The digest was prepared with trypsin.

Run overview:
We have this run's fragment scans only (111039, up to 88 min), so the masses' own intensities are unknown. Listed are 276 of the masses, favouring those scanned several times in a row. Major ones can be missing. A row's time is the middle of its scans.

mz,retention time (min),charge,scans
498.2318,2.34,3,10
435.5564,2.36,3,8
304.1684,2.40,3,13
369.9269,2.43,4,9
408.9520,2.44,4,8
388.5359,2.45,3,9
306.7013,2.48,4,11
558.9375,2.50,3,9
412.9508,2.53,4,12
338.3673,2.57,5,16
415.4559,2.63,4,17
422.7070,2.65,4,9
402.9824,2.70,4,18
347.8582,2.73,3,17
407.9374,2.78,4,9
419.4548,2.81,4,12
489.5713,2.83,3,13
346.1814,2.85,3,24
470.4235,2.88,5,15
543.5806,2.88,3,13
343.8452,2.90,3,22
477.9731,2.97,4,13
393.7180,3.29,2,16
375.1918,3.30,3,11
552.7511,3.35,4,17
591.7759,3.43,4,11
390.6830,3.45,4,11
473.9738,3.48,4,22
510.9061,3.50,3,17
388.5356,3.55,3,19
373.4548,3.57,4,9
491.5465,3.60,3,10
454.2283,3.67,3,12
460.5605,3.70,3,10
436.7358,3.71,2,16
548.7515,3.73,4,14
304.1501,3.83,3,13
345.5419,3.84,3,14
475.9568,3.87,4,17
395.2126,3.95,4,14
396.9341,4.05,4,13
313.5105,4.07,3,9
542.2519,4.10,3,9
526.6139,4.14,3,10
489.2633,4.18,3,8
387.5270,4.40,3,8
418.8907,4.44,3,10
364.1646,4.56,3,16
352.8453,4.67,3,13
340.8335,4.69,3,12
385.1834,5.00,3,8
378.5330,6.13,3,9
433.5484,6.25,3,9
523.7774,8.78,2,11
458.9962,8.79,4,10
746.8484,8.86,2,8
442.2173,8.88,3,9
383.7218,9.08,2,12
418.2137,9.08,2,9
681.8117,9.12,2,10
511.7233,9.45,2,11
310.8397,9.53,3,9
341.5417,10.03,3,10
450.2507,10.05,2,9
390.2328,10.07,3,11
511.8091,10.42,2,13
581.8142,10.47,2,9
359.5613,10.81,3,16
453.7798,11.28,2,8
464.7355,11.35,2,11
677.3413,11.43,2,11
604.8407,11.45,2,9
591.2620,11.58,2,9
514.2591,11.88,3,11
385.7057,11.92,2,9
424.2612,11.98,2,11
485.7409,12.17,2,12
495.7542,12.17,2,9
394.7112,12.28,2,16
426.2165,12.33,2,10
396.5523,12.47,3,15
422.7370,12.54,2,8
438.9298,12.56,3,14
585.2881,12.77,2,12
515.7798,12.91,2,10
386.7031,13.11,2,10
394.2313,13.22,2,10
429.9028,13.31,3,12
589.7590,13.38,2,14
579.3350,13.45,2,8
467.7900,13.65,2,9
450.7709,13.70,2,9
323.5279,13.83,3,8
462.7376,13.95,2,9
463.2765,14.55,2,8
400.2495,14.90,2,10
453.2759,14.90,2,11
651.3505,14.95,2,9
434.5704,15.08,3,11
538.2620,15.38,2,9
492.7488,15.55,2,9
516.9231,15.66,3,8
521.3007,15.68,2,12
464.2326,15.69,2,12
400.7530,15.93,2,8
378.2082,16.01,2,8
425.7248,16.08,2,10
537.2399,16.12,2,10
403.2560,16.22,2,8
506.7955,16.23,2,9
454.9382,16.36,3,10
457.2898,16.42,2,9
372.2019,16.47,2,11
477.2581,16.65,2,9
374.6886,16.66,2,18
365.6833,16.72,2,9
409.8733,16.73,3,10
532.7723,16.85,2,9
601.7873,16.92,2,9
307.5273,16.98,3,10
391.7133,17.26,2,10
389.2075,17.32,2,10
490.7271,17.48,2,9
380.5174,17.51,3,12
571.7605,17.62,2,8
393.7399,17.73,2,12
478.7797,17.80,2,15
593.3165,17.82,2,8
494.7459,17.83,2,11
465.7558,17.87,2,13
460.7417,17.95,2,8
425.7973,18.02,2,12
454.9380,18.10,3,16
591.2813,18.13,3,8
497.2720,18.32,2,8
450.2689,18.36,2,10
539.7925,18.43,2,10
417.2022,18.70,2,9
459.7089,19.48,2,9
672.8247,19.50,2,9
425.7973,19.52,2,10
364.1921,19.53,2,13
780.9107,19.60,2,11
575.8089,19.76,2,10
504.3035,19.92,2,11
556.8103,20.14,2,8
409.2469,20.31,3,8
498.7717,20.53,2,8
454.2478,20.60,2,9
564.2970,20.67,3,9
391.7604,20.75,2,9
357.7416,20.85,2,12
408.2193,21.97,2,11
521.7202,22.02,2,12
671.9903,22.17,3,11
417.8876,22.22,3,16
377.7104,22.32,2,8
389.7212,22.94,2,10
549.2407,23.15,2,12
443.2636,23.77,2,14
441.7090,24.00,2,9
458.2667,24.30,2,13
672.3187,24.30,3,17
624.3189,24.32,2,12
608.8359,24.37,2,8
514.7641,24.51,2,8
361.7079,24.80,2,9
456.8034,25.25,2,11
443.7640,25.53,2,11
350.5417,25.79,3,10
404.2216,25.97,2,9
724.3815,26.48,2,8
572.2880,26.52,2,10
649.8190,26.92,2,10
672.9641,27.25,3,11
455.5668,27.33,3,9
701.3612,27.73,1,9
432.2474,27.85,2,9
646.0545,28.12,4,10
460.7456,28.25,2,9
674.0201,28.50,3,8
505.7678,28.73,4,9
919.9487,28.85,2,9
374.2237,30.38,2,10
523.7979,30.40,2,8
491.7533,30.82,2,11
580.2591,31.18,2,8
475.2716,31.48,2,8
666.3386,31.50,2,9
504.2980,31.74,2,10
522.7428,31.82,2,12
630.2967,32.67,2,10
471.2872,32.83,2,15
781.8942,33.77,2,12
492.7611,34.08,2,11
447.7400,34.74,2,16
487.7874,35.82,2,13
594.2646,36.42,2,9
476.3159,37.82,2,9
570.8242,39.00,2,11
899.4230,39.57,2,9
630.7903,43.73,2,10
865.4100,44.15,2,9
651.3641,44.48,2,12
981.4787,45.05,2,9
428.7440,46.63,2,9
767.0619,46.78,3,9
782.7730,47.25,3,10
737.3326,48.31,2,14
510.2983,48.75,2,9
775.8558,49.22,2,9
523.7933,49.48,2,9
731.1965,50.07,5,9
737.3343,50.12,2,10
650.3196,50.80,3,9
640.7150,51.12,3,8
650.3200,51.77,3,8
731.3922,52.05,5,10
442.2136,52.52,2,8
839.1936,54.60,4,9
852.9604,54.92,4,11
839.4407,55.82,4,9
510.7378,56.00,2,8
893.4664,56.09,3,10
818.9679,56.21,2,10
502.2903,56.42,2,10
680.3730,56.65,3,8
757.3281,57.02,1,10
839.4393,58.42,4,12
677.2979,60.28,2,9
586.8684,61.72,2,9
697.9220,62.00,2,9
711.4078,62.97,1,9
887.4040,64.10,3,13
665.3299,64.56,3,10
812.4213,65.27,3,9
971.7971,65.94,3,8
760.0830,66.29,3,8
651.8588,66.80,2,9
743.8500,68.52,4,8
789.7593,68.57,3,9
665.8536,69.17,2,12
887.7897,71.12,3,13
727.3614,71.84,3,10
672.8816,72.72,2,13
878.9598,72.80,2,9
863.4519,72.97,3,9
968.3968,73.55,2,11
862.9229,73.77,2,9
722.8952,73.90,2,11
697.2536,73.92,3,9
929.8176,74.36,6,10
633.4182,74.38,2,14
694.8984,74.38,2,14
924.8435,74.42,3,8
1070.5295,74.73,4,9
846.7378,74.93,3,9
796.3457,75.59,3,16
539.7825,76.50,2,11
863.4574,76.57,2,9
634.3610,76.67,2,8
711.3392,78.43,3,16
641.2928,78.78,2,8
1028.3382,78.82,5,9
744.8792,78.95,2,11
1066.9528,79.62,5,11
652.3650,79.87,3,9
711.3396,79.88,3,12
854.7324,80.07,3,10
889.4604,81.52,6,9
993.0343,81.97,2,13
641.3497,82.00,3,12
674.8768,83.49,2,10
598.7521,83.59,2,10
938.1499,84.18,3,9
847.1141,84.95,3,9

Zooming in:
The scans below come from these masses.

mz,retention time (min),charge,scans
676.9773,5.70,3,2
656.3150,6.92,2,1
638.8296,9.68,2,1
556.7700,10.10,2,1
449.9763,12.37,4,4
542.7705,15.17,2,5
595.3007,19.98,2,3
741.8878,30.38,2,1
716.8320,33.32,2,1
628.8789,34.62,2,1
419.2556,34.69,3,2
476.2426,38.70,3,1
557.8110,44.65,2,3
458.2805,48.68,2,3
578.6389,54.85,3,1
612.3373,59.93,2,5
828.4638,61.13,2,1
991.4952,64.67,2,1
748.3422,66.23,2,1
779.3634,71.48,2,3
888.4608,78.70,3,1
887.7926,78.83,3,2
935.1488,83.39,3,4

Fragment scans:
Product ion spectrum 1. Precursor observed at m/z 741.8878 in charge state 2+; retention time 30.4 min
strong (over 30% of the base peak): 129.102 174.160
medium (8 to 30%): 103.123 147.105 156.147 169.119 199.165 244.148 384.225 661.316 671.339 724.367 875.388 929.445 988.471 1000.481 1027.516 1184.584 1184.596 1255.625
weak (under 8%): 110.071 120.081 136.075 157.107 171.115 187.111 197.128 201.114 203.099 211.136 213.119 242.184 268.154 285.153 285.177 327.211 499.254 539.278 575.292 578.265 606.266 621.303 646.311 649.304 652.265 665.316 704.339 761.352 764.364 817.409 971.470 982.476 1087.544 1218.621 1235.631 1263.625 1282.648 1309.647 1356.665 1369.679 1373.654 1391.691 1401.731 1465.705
Possible peptides: {"VGVQVAPQHNTSVF": "70%"}
Peaks accounted for: 129.10 (a2); 929.45 (y8); 1000.48 (y9); 384.23 (b4); 110.07 (immonium H); 704.34 (y6); 578.27 (internal PQHNT); 285.15 (internal GVQ); 120.08 (immonium F); 1218.62 (b12); 982.48 (y9-H2O); 1309.65 (y12-NH3)

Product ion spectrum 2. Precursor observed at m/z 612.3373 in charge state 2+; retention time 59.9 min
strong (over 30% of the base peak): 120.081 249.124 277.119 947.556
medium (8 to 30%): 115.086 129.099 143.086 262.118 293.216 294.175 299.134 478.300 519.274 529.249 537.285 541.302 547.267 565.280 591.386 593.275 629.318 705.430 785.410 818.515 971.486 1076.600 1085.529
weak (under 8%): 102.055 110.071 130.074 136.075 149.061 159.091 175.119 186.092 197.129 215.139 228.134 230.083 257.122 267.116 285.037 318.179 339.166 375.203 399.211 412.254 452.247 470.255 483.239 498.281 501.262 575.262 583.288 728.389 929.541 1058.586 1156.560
Possible peptides: {"FEELNLALFK": "99%"}
Peaks accounted for: 120.08 (immonium F); 947.56 (y8); 249.12 (a2); 277.12 (b2); 818.52 (y7); 705.43 (y6); 1076.60 (y9); 478.30 (y4); 591.39 (y5); 1058.59 (y9-H2O); 929.54 (y8-H2O); 102.06 (immonium E); 412.25 (internal LNLA); 228.13 (internal LN)
Another precursor seems to contribute: AANDSFAANWGVMVSHR [z=3] - 175.12 (y1); 257.12 (b3); 399.21 (y3); 498.28 (y4); 629.32 (y5); 728.39 (y6); 785.41 (y7); 971.49 (y8); 1085.53 (y9)

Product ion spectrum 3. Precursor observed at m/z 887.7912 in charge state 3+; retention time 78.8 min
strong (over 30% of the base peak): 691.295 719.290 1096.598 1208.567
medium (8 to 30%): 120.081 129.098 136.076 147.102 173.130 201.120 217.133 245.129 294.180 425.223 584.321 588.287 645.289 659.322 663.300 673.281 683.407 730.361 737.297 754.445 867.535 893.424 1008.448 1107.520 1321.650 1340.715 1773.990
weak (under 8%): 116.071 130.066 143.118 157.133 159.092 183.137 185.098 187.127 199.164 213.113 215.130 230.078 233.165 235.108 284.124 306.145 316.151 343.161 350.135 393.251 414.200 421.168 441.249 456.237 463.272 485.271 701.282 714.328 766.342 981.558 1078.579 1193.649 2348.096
Possible peptides: {"KNIEVVAINDPFITVDYAAYMFK": "99%"}
Peaks accounted for: 1096.60 (b10); 1208.57 (y10); 754.45 (b7); 1008.45 (y8); 683.41 (b6); 120.08 (immonium F); 867.54 (b8); 1107.52 (y9); 136.08 (immonium Y); 294.18 (y2); 588.29 (y4); 217.13 (internal PF-CO); 245.13 (internal PF); 893.42 (y7); 1321.65 (y11); 659.32 (y5); 425.22 (y3); 730.36 (y6); 1340.72 (b12); 981.56 (b9); 343.16 (internal IND); 316.15 (internal TVD); 1193.65 (b11); 230.08 (internal ND); 350.14 (internal DYA); 213.11 (y3++); 485.27 (b4); 414.20 (internal AIND); 1078.58 (b10-H2O); 306.15 (internal YAA); 235.11 (internal YA)

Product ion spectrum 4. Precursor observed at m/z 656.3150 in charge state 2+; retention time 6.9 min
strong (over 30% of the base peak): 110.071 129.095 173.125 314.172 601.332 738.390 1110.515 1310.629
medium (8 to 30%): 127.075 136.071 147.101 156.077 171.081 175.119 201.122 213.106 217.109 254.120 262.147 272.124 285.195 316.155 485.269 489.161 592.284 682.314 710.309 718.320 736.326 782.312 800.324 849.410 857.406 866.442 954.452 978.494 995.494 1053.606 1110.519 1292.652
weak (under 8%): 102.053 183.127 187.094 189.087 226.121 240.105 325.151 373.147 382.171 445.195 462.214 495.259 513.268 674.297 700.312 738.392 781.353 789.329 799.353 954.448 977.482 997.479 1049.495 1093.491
Possible peptides: {"SIDEQHPLESR with an M+1 precursor": "90%"}
Peaks accounted for: 601.33 (y5); 1310.63 (precursor); 173.13 (a2); 738.39 (y6); 110.07 (immonium H); 201.12 (b2); 262.15 (y2); 1110.52 (y9); 866.44 (y7); 995.49 (y8); 682.31 (a6); 710.31 (b6); 316.16 (b3); 175.12 (y1); 849.41 (y7-NH3); 1049.50 (b9); 977.48 (y8-H2O); 1093.49 (y9-NH3); 445.20 (b4)

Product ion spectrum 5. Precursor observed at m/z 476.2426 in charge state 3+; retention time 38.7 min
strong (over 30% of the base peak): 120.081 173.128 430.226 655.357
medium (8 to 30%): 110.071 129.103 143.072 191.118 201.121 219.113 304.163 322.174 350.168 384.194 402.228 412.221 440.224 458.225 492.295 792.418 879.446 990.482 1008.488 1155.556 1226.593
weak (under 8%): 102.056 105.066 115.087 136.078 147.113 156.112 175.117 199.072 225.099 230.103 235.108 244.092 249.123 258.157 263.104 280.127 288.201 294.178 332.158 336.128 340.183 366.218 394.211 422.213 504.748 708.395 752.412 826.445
Possible peptides: {"SIAFESHYGFLR": "99%"}
Peaks accounted for: 173.13 (a2); 655.36 (y5); 120.08 (immonium F); 792.42 (y6); 879.45 (y7); 1226.59 (y10); 191.12 (internal AF-CO); 492.30 (y4); 201.12 (b2); 1008.49 (y8); 440.22 (y7++); 1155.56 (y9); 219.11 (internal AF); 110.07 (immonium H); 990.48 (y8-H2O); 504.75 (y8++); 175.12 (y1); 136.08 (immonium Y); 102.06 (immonium E); 225.10 (internal SH); 288.20 (y2)

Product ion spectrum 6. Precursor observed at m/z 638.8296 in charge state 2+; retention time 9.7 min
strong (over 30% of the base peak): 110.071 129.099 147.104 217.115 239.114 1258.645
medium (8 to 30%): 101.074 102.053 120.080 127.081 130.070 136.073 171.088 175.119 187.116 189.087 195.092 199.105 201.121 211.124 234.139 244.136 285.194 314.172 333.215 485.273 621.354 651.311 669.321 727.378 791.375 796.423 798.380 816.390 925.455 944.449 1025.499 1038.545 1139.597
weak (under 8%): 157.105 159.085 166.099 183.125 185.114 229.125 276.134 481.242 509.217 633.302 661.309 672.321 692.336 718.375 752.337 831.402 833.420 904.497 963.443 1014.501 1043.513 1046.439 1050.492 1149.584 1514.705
Possible peptides: {"HTIESTFQVSK": "99%"}
Peaks accounted for: 110.07 (immonium H); 239.11 (b2); 120.08 (immonium F); 1038.55 (y9); 1139.60 (y10); 798.38 (b7-H2O); 944.45 (b8); 816.39 (b7); 651.31 (b6-H2O); 669.32 (b6); 796.42 (y7); 333.22 (y3); 1025.50 (b9-H2O); 1043.51 (b9); 481.24 (b4)

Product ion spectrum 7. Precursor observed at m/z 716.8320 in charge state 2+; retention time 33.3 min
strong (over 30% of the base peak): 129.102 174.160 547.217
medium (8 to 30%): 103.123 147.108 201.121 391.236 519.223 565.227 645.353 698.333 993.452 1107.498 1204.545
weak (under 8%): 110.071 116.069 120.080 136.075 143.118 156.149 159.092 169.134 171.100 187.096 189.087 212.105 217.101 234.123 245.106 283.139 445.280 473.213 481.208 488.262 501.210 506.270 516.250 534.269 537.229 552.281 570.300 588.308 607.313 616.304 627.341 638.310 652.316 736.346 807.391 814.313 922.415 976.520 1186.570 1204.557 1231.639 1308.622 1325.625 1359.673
Possible peptides: {"DLPNADAETDPFK": "99%"}
Peaks accounted for: 129.10 (y1-H2O); 993.45 (y9); 201.12 (a2); 1204.55 (y11); 1107.50 (y10); 391.24 (y3); 922.42 (y8); 807.39 (y7); 607.31 (y5); 506.27 (y4); 120.08 (immonium F); 736.35 (y6)

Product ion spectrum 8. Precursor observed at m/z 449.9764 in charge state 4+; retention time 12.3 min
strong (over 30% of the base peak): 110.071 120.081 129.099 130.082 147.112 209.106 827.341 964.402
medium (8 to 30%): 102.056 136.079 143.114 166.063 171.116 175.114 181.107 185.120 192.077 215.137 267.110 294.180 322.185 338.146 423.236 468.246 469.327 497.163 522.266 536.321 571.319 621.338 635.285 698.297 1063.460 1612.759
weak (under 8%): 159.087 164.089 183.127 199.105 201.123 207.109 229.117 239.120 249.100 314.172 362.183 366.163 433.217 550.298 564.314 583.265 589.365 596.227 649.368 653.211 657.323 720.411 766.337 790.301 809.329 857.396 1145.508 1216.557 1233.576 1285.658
Possible peptides: {"IAHEIAVVHEDDSSFK": "99%"}
Peaks accounted for: 110.07 (immonium H); 120.08 (immonium F); 147.11 (y1); 964.40 (y8); 827.34 (y7); 338.15 (internal AHE); 267.11 (internal HE); 322.19 (b3); 698.30 (y6); 102.06 (immonium E); 468.25 (y4); 536.32 (a5); 294.18 (y2); 1063.46 (y9); 497.16 (internal HEDD); 1612.76 (y14); 583.27 (y5); 550.30 (b10++); 809.33 (y7-H2O); 1233.58 (y11); 249.10 (internal HE-H2O); 314.17 (internal EIA); 1216.56 (y11-NH3); 564.31 (b5); 1145.51 (y10-NH3); 433.22 (b4-H2O)

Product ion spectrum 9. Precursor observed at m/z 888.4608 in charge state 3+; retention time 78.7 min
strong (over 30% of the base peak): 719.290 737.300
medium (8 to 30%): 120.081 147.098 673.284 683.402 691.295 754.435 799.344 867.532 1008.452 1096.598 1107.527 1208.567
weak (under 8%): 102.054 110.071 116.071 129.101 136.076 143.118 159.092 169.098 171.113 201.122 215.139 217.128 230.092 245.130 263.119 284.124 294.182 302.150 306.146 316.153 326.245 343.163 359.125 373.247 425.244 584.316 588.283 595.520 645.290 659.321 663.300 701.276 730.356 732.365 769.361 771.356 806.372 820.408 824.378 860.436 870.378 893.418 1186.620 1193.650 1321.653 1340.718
Possible peptides: {"KNIEVVAINDPFITVDYAAYMFK with an M+2 precursor": "99%"}
Peaks accounted for: 1208.57 (y10); 1096.60 (b10); 1008.45 (y8); 754.44 (b7); 120.08 (immonium F); 683.40 (b6); 867.53 (b8); 1107.53 (y9); 129.10 (y1-H2O); 1321.65 (y11); 893.42 (y7); 659.32 (y5); 1340.72 (b12); 136.08 (immonium Y); 730.36 (y6); 588.28 (y4); 1193.65 (b11); 294.18 (y2); 343.16 (internal IND); 306.15 (internal YAA); 102.05 (immonium E)

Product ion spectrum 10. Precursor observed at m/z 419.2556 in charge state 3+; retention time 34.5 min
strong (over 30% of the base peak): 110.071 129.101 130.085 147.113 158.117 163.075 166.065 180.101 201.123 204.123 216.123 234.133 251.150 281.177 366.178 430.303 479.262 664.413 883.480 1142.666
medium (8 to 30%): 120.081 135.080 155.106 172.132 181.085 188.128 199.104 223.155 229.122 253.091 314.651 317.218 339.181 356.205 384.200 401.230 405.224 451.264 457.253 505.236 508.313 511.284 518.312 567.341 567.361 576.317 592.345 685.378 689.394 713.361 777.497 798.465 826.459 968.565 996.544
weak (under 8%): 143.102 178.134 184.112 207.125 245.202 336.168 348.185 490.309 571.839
Possible peptides: {"LHDILPHLGIK": "99%"}
Peaks accounted for: 664.41 (y6); 110.07 (immonium H); 1142.67 (y10); 129.10 (y1-H2O); 251.15 (b2); 366.18 (b3); 130.09 (y1-NH3); 479.26 (b4); 147.11 (y1); 430.30 (y4); 567.36 (y5); 826.46 (b7); 592.35 (b5); 223.16 (a2); 777.50 (y7); 317.22 (y3); 518.31 (internal PHLGI); 689.39 (b6); 451.26 (a4); 798.47 (a7); 405.22 (internal PHLG); 571.84 (y10++)

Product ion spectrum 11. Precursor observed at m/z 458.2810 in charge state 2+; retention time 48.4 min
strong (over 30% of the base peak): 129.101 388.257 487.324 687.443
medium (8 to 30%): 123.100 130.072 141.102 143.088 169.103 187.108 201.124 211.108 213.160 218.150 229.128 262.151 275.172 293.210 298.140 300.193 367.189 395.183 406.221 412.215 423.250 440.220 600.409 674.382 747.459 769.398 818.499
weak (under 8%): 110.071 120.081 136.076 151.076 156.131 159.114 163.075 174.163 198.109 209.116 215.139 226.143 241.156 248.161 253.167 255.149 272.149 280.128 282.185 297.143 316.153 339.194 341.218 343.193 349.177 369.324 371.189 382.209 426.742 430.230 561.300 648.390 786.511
Possible peptides: {"[Acetyl]-SVSLVIGAK": "99%"}
Peaks accounted for: 687.44 (y7); 388.26 (y4); 487.32 (y5); 129.10 (y1-H2O); 275.17 (y3); 600.41 (y6); 211.11 (b2-H2O); 298.14 (b3-H2O); 300.19 (internal VSL); 201.12 (a2); 218.15 (y2); 786.51 (y8); 316.15 (b3); 341.22 (internal VIGA)

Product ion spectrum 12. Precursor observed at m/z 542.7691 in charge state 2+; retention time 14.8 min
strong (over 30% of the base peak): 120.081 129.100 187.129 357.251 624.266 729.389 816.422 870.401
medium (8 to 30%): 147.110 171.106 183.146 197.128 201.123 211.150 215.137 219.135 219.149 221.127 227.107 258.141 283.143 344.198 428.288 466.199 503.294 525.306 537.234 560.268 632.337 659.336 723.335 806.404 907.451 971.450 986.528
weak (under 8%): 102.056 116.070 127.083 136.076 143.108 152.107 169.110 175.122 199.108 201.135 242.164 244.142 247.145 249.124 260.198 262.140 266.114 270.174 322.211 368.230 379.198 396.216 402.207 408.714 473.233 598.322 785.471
Possible peptides: {"ITFVSAGM[Oxidation]DK": "99%"}
Peaks accounted for: 624.27 (y6); 120.08 (immonium F); 870.40 (y8); 723.34 (y7); 806.40 (y8-CH4SO); 147.11 (y1); 560.27 (y6-CH4SO); 215.14 (b2); 971.45 (y9); 659.34 (y7-CH4SO); 344.20 (b3-H2O); 197.13 (b2-H2O); 907.45 (y9-CH4SO); 537.23 (y5); 466.20 (y4); 473.23 (y5-CH4SO); 262.14 (y2)
Another precursor seems to contribute: VGISPETINR [z=2] - 503.29 (y4); 632.34 (y5); 729.39 (y6); 816.42 (y7); 986.53 (y9)

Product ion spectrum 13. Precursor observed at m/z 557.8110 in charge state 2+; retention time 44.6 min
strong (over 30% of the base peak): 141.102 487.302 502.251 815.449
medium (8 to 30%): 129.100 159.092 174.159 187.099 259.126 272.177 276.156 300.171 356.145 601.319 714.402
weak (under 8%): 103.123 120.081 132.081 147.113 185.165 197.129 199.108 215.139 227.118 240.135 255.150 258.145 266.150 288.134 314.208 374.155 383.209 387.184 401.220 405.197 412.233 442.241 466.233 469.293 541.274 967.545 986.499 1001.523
Possible peptides: {"LWTLVPEEK": "99%"}
Peaks accounted for: 502.25 (y4); 815.45 (y7); 272.18 (a2); 259.13 (y2-NH3); 601.32 (y5); 300.17 (b2); 276.16 (y2); 356.15 (internal PEE); 159.09 (immonium W); 714.40 (y6); 258.15 (y2-H2O); 215.14 (internal TL); 383.21 (b3-H2O); 401.22 (b3); 387.18 (y3-H2O); 1001.52 (y8); 314.21 (internal TLV); 405.20 (y3); 197.13 (internal VP); 147.11 (y1); 288.13 (internal WT)

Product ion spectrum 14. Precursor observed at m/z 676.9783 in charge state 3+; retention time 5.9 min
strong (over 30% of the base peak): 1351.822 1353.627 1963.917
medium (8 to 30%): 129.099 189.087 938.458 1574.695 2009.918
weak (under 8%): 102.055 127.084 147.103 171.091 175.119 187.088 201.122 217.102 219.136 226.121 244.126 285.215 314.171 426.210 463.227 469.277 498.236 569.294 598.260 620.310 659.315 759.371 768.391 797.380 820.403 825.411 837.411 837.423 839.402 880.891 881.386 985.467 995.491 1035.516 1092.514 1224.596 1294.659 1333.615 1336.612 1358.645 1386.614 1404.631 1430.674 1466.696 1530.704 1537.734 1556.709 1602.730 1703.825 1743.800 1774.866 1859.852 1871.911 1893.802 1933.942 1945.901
Possible peptides: {"TSAGNELPPQDSEGWFYK with an M+3 precursor": "35%"}
Peaks accounted for: 1353.63 (y11); 189.09 (b2); 995.49 (b10); 1466.70 (y12); 102.06 (immonium E); 1092.51 (b11-H2O)

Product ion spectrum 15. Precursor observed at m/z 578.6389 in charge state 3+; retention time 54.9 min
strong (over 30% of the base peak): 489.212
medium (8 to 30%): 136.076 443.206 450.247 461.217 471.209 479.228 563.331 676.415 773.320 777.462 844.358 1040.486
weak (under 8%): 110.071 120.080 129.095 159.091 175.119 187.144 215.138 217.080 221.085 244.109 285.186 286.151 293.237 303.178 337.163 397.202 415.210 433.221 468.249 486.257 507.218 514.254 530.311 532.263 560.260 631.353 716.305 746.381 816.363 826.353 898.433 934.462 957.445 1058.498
Possible peptides: {"AGAHTDYGALTLLFQR": "99%"}
Peaks accounted for: 844.36 (b9); 563.33 (y4); 777.46 (y6); 450.25 (y3); 479.23 (b10++); 676.42 (y5); 773.32 (b8); 1040.49 (b11-H2O); 136.08 (immonium Y); 957.45 (b10); 187.14 (internal LT-CO); 175.12 (y1); 215.14 (internal LT); 433.22 (y3-NH3); 816.36 (a9); 826.35 (b9-H2O); 716.31 (b7); 120.08 (immonium F); 110.07 (immonium H); 1058.50 (b11); 303.18 (y2); 286.15 (y2-NH3); 337.16 (b4); 217.08 (internal TD)

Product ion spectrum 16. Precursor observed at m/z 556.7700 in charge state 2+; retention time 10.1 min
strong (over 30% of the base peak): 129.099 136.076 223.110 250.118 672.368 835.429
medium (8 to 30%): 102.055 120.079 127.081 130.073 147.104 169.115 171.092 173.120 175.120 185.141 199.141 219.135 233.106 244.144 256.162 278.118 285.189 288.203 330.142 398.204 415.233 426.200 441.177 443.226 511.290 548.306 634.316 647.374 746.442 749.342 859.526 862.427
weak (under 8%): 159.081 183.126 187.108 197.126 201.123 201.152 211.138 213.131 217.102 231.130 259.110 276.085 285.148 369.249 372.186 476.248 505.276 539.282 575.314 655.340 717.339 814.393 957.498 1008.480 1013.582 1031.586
Possible peptides: {"NYYPVETAR": "98%"}
Peaks accounted for: 672.37 (y6); 136.08 (immonium Y); 250.12 (a2); 835.43 (y7); 175.12 (y1); 278.12 (b2); 441.18 (b3); 102.06 (immonium E); 575.31 (y5); 476.25 (y4); 655.34 (y6-NH3)

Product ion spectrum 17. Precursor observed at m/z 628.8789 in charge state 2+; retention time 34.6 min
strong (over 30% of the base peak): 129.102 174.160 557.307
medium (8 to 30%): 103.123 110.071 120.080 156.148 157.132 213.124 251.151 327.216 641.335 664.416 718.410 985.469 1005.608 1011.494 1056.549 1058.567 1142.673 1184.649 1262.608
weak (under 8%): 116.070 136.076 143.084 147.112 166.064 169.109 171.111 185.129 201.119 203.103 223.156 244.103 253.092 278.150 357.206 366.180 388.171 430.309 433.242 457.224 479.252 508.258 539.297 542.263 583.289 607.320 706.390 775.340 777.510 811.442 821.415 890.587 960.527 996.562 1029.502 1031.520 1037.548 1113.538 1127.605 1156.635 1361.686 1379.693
Possible peptides: {"LHDILPHLGIK with an M+1 precursor": "99%"}
Peaks accounted for: 129.10 (y1-H2O); 1005.61 (y9); 251.15 (b2); 664.42 (y6); 1142.67 (y10); 110.07 (immonium H); 366.18 (b3); 147.11 (y1); 479.25 (b4); 223.16 (a2); 777.51 (y7); 890.59 (y8); 430.31 (y4); 996.56 (b9)

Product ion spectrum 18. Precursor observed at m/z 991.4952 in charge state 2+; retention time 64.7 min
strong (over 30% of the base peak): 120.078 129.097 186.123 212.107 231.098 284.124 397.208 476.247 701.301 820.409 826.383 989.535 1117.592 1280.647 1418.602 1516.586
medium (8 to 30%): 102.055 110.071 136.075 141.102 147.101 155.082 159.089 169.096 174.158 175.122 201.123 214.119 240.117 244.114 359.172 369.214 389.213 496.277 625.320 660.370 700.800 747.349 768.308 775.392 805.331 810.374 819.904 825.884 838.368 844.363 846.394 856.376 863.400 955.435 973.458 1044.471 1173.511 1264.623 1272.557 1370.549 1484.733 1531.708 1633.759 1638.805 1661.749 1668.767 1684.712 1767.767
Possible peptides: {"TELPNFYQTLDAISNQK": "99%"}
Peaks accounted for: 120.08 (immonium F); 231.10 (b2); 989.54 (y9); 1280.65 (y11); 820.41 (y14++ M+1); 476.25 (y4); 1117.59 (y10); 775.39 (y7); 1638.81 (y14); 819.90 (y14++); 359.17 (internal PNF); 136.08 (immonium Y); 102.06 (immonium E); 660.37 (y6); 389.21 (y3)

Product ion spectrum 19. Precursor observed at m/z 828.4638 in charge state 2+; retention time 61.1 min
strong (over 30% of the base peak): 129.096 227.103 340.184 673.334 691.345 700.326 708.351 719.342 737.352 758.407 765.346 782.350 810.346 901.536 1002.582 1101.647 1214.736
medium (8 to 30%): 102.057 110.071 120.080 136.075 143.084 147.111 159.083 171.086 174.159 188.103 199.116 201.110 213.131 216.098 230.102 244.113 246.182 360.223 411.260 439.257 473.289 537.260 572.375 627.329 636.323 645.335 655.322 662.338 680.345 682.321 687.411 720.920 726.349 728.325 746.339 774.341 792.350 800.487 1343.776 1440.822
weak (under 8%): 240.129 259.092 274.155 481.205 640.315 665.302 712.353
Possible peptides: {"NTPELVTTLDVLNVK": "99%"}
Peaks accounted for: 1002.58 (y9); 340.18 (internal PEL); 1101.65 (y10); 1214.74 (y11); 901.54 (y8); 1440.82 (y13); 188.10 (a2); 687.41 (y6); 216.10 (b2); 720.92 (y13++); 439.26 (internal PELV); 147.11 (y1); 1343.78 (y12); 800.49 (y7); 360.22 (y3); 572.38 (y5); 246.18 (y2); 537.26 (b5-H2O)

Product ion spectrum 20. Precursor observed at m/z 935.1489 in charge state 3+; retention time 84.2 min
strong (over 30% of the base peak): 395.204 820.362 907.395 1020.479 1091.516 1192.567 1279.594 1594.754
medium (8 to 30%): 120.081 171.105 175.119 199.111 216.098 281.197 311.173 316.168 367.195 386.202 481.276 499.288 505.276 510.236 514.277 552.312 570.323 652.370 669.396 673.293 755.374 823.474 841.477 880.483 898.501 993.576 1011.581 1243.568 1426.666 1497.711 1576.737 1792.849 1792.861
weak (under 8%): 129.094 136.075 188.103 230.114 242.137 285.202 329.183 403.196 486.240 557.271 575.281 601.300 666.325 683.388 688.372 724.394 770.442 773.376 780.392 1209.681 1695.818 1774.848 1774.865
Possible peptides: {"NTIGLAVTAGIPTPAFSTALSFYDGYR": "99%"}
Peaks accounted for: 907.40 (y7); 1020.48 (y8); 1594.75 (y14); 395.20 (y3); 1279.59 (y11); 1091.52 (y9); 820.36 (y6); 1192.57 (y10); 673.29 (y5); 1426.67 (y12); 898.50 (b10); 120.08 (immonium F); 570.32 (b6); 1792.85 (y16); 1011.58 (b11); 552.31 (b6-H2O); 880.48 (b10-H2O); 386.20 (b4); 652.37 (b7-NH3); 216.10 (b2); 316.17 (internal PAF); 993.58 (b11-H2O); 669.40 (b7); 823.47 (b9-H2O); 367.20 (internal PTPA); 510.24 (y4); 175.12 (y1); 311.17 (b3-H2O); 1497.71 (y13); 1576.74 (y14-H2O); 481.28 (b5-H2O); 499.29 (b5); 841.48 (b9); 230.11 (internal TAG); 329.18 (b3); 770.44 (b8); 1774.85 (y16-H2O); 188.10 (a2); 136.08 (immonium Y); 403.20 (internal PAFS); 1209.68 (b13); 601.30 (internal PTPAFS); 1695.82 (y15); 575.28 (internal PAFSTA)

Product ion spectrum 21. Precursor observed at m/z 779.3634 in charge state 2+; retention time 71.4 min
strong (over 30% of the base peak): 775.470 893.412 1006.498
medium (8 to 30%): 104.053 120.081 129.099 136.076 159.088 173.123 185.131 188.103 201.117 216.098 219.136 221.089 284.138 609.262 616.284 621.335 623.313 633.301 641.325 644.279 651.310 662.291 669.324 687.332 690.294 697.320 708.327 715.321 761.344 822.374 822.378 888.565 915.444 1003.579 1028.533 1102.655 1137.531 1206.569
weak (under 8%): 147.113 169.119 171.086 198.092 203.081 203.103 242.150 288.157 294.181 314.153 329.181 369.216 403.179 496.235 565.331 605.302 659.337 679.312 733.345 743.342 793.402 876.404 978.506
Possible peptides: {"AHN[Deamidated]GDIVNAIMSLSD": "85%"}
Peaks accounted for: 893.41 (b9); 1006.50 (b10); 1206.57 (b12-H2O); 822.37 (b8); 669.32 (b13++); 708.33 (b7); 1137.53 (b11); 609.26 (b6); 104.05 (immonium M); 978.51 (a10); 288.16 (internal SLS); 403.18 (y4-H2O)

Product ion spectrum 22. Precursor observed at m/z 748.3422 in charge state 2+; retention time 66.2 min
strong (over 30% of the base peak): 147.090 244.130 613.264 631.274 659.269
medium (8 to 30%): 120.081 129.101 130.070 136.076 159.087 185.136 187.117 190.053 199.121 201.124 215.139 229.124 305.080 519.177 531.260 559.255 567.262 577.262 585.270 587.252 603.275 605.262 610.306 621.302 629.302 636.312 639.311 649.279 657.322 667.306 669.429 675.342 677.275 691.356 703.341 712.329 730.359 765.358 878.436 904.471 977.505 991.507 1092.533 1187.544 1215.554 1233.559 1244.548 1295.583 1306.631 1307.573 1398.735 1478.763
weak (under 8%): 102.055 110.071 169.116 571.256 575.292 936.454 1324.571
Possible peptides: {"[Acetyl]-M[Oxidation]DVDVLEEFANR": "99%"}
Peaks accounted for: 1092.53 (y9); 878.44 (y7); 190.05 (b1); 120.08 (immonium F); 305.08 (b2); 765.36 (y6); 977.51 (y8); 636.31 (y5); 519.18 (b4); 1306.63 (y11); 102.06 (immonium E)

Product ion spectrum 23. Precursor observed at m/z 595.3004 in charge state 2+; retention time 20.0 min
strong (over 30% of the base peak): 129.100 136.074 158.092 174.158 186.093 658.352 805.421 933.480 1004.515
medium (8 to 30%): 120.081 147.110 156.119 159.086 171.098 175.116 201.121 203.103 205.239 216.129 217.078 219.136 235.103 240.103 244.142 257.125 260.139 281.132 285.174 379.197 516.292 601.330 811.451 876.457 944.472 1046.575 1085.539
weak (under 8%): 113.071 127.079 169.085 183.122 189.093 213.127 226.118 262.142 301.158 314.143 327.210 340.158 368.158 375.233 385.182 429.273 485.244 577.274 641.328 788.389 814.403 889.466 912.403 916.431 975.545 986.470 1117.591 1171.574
Possible peptides: {"NAAGAFGPELSR": "99%"}
Peaks accounted for: 933.48 (y9); 1004.52 (y10); 805.42 (y7); 658.35 (y6); 158.09 (a2); 120.08 (immonium F); 876.46 (y8); 601.33 (y5); 257.13 (b3); 175.12 (y1); 244.14 (y2-H2O); 314.14 (b4); 375.23 (y3); 641.33 (y6-NH3); 788.39 (y7-NH3); 368.16 (b5-NH3); 385.18 (b5)

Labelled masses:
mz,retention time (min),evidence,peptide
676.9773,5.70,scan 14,TSAGNELPPQDSEGWFYK with an M+3 precursor (only a guess)
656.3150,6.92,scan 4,SIDEQHPLESR with an M+1 precursor
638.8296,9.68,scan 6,HTIESTFQVSK
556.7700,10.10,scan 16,NYYPVETAR
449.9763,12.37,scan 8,IAHEIAVVHEDDSSFK
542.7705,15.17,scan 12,ITFVSAGM[Oxidation]DK
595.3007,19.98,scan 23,NAAGAFGPELSR
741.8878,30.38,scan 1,VGVQVAPQHNTSVF (uncertain)
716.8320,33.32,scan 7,DLPNADAETDPFK
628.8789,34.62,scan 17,LHDILPHLGIK with an M+1 precursor
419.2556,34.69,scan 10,LHDILPHLGIK
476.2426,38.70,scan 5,SIAFESHYGFLR
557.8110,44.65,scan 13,LWTLVPEEK
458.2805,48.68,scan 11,[Acetyl]-SVSLVIGAK
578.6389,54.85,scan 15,AGAHTDYGALTLLFQR
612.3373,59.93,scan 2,FEELNLALFK
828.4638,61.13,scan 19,NTPELVTTLDVLNVK
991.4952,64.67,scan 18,TELPNFYQTLDAISNQK
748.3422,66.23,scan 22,[Acetyl]-M[Oxidation]DVDVLEEFANR
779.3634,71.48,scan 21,AHN[Deamidated]GDIVNAIMSLSD
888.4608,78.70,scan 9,KNIEVVAINDPFITVDYAAYMFK with an M+2 precursor
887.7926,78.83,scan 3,KNIEVVAINDPFITVDYAAYMFK
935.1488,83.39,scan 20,NTIGLAVTAGIPTPAFSTALSFYDGYR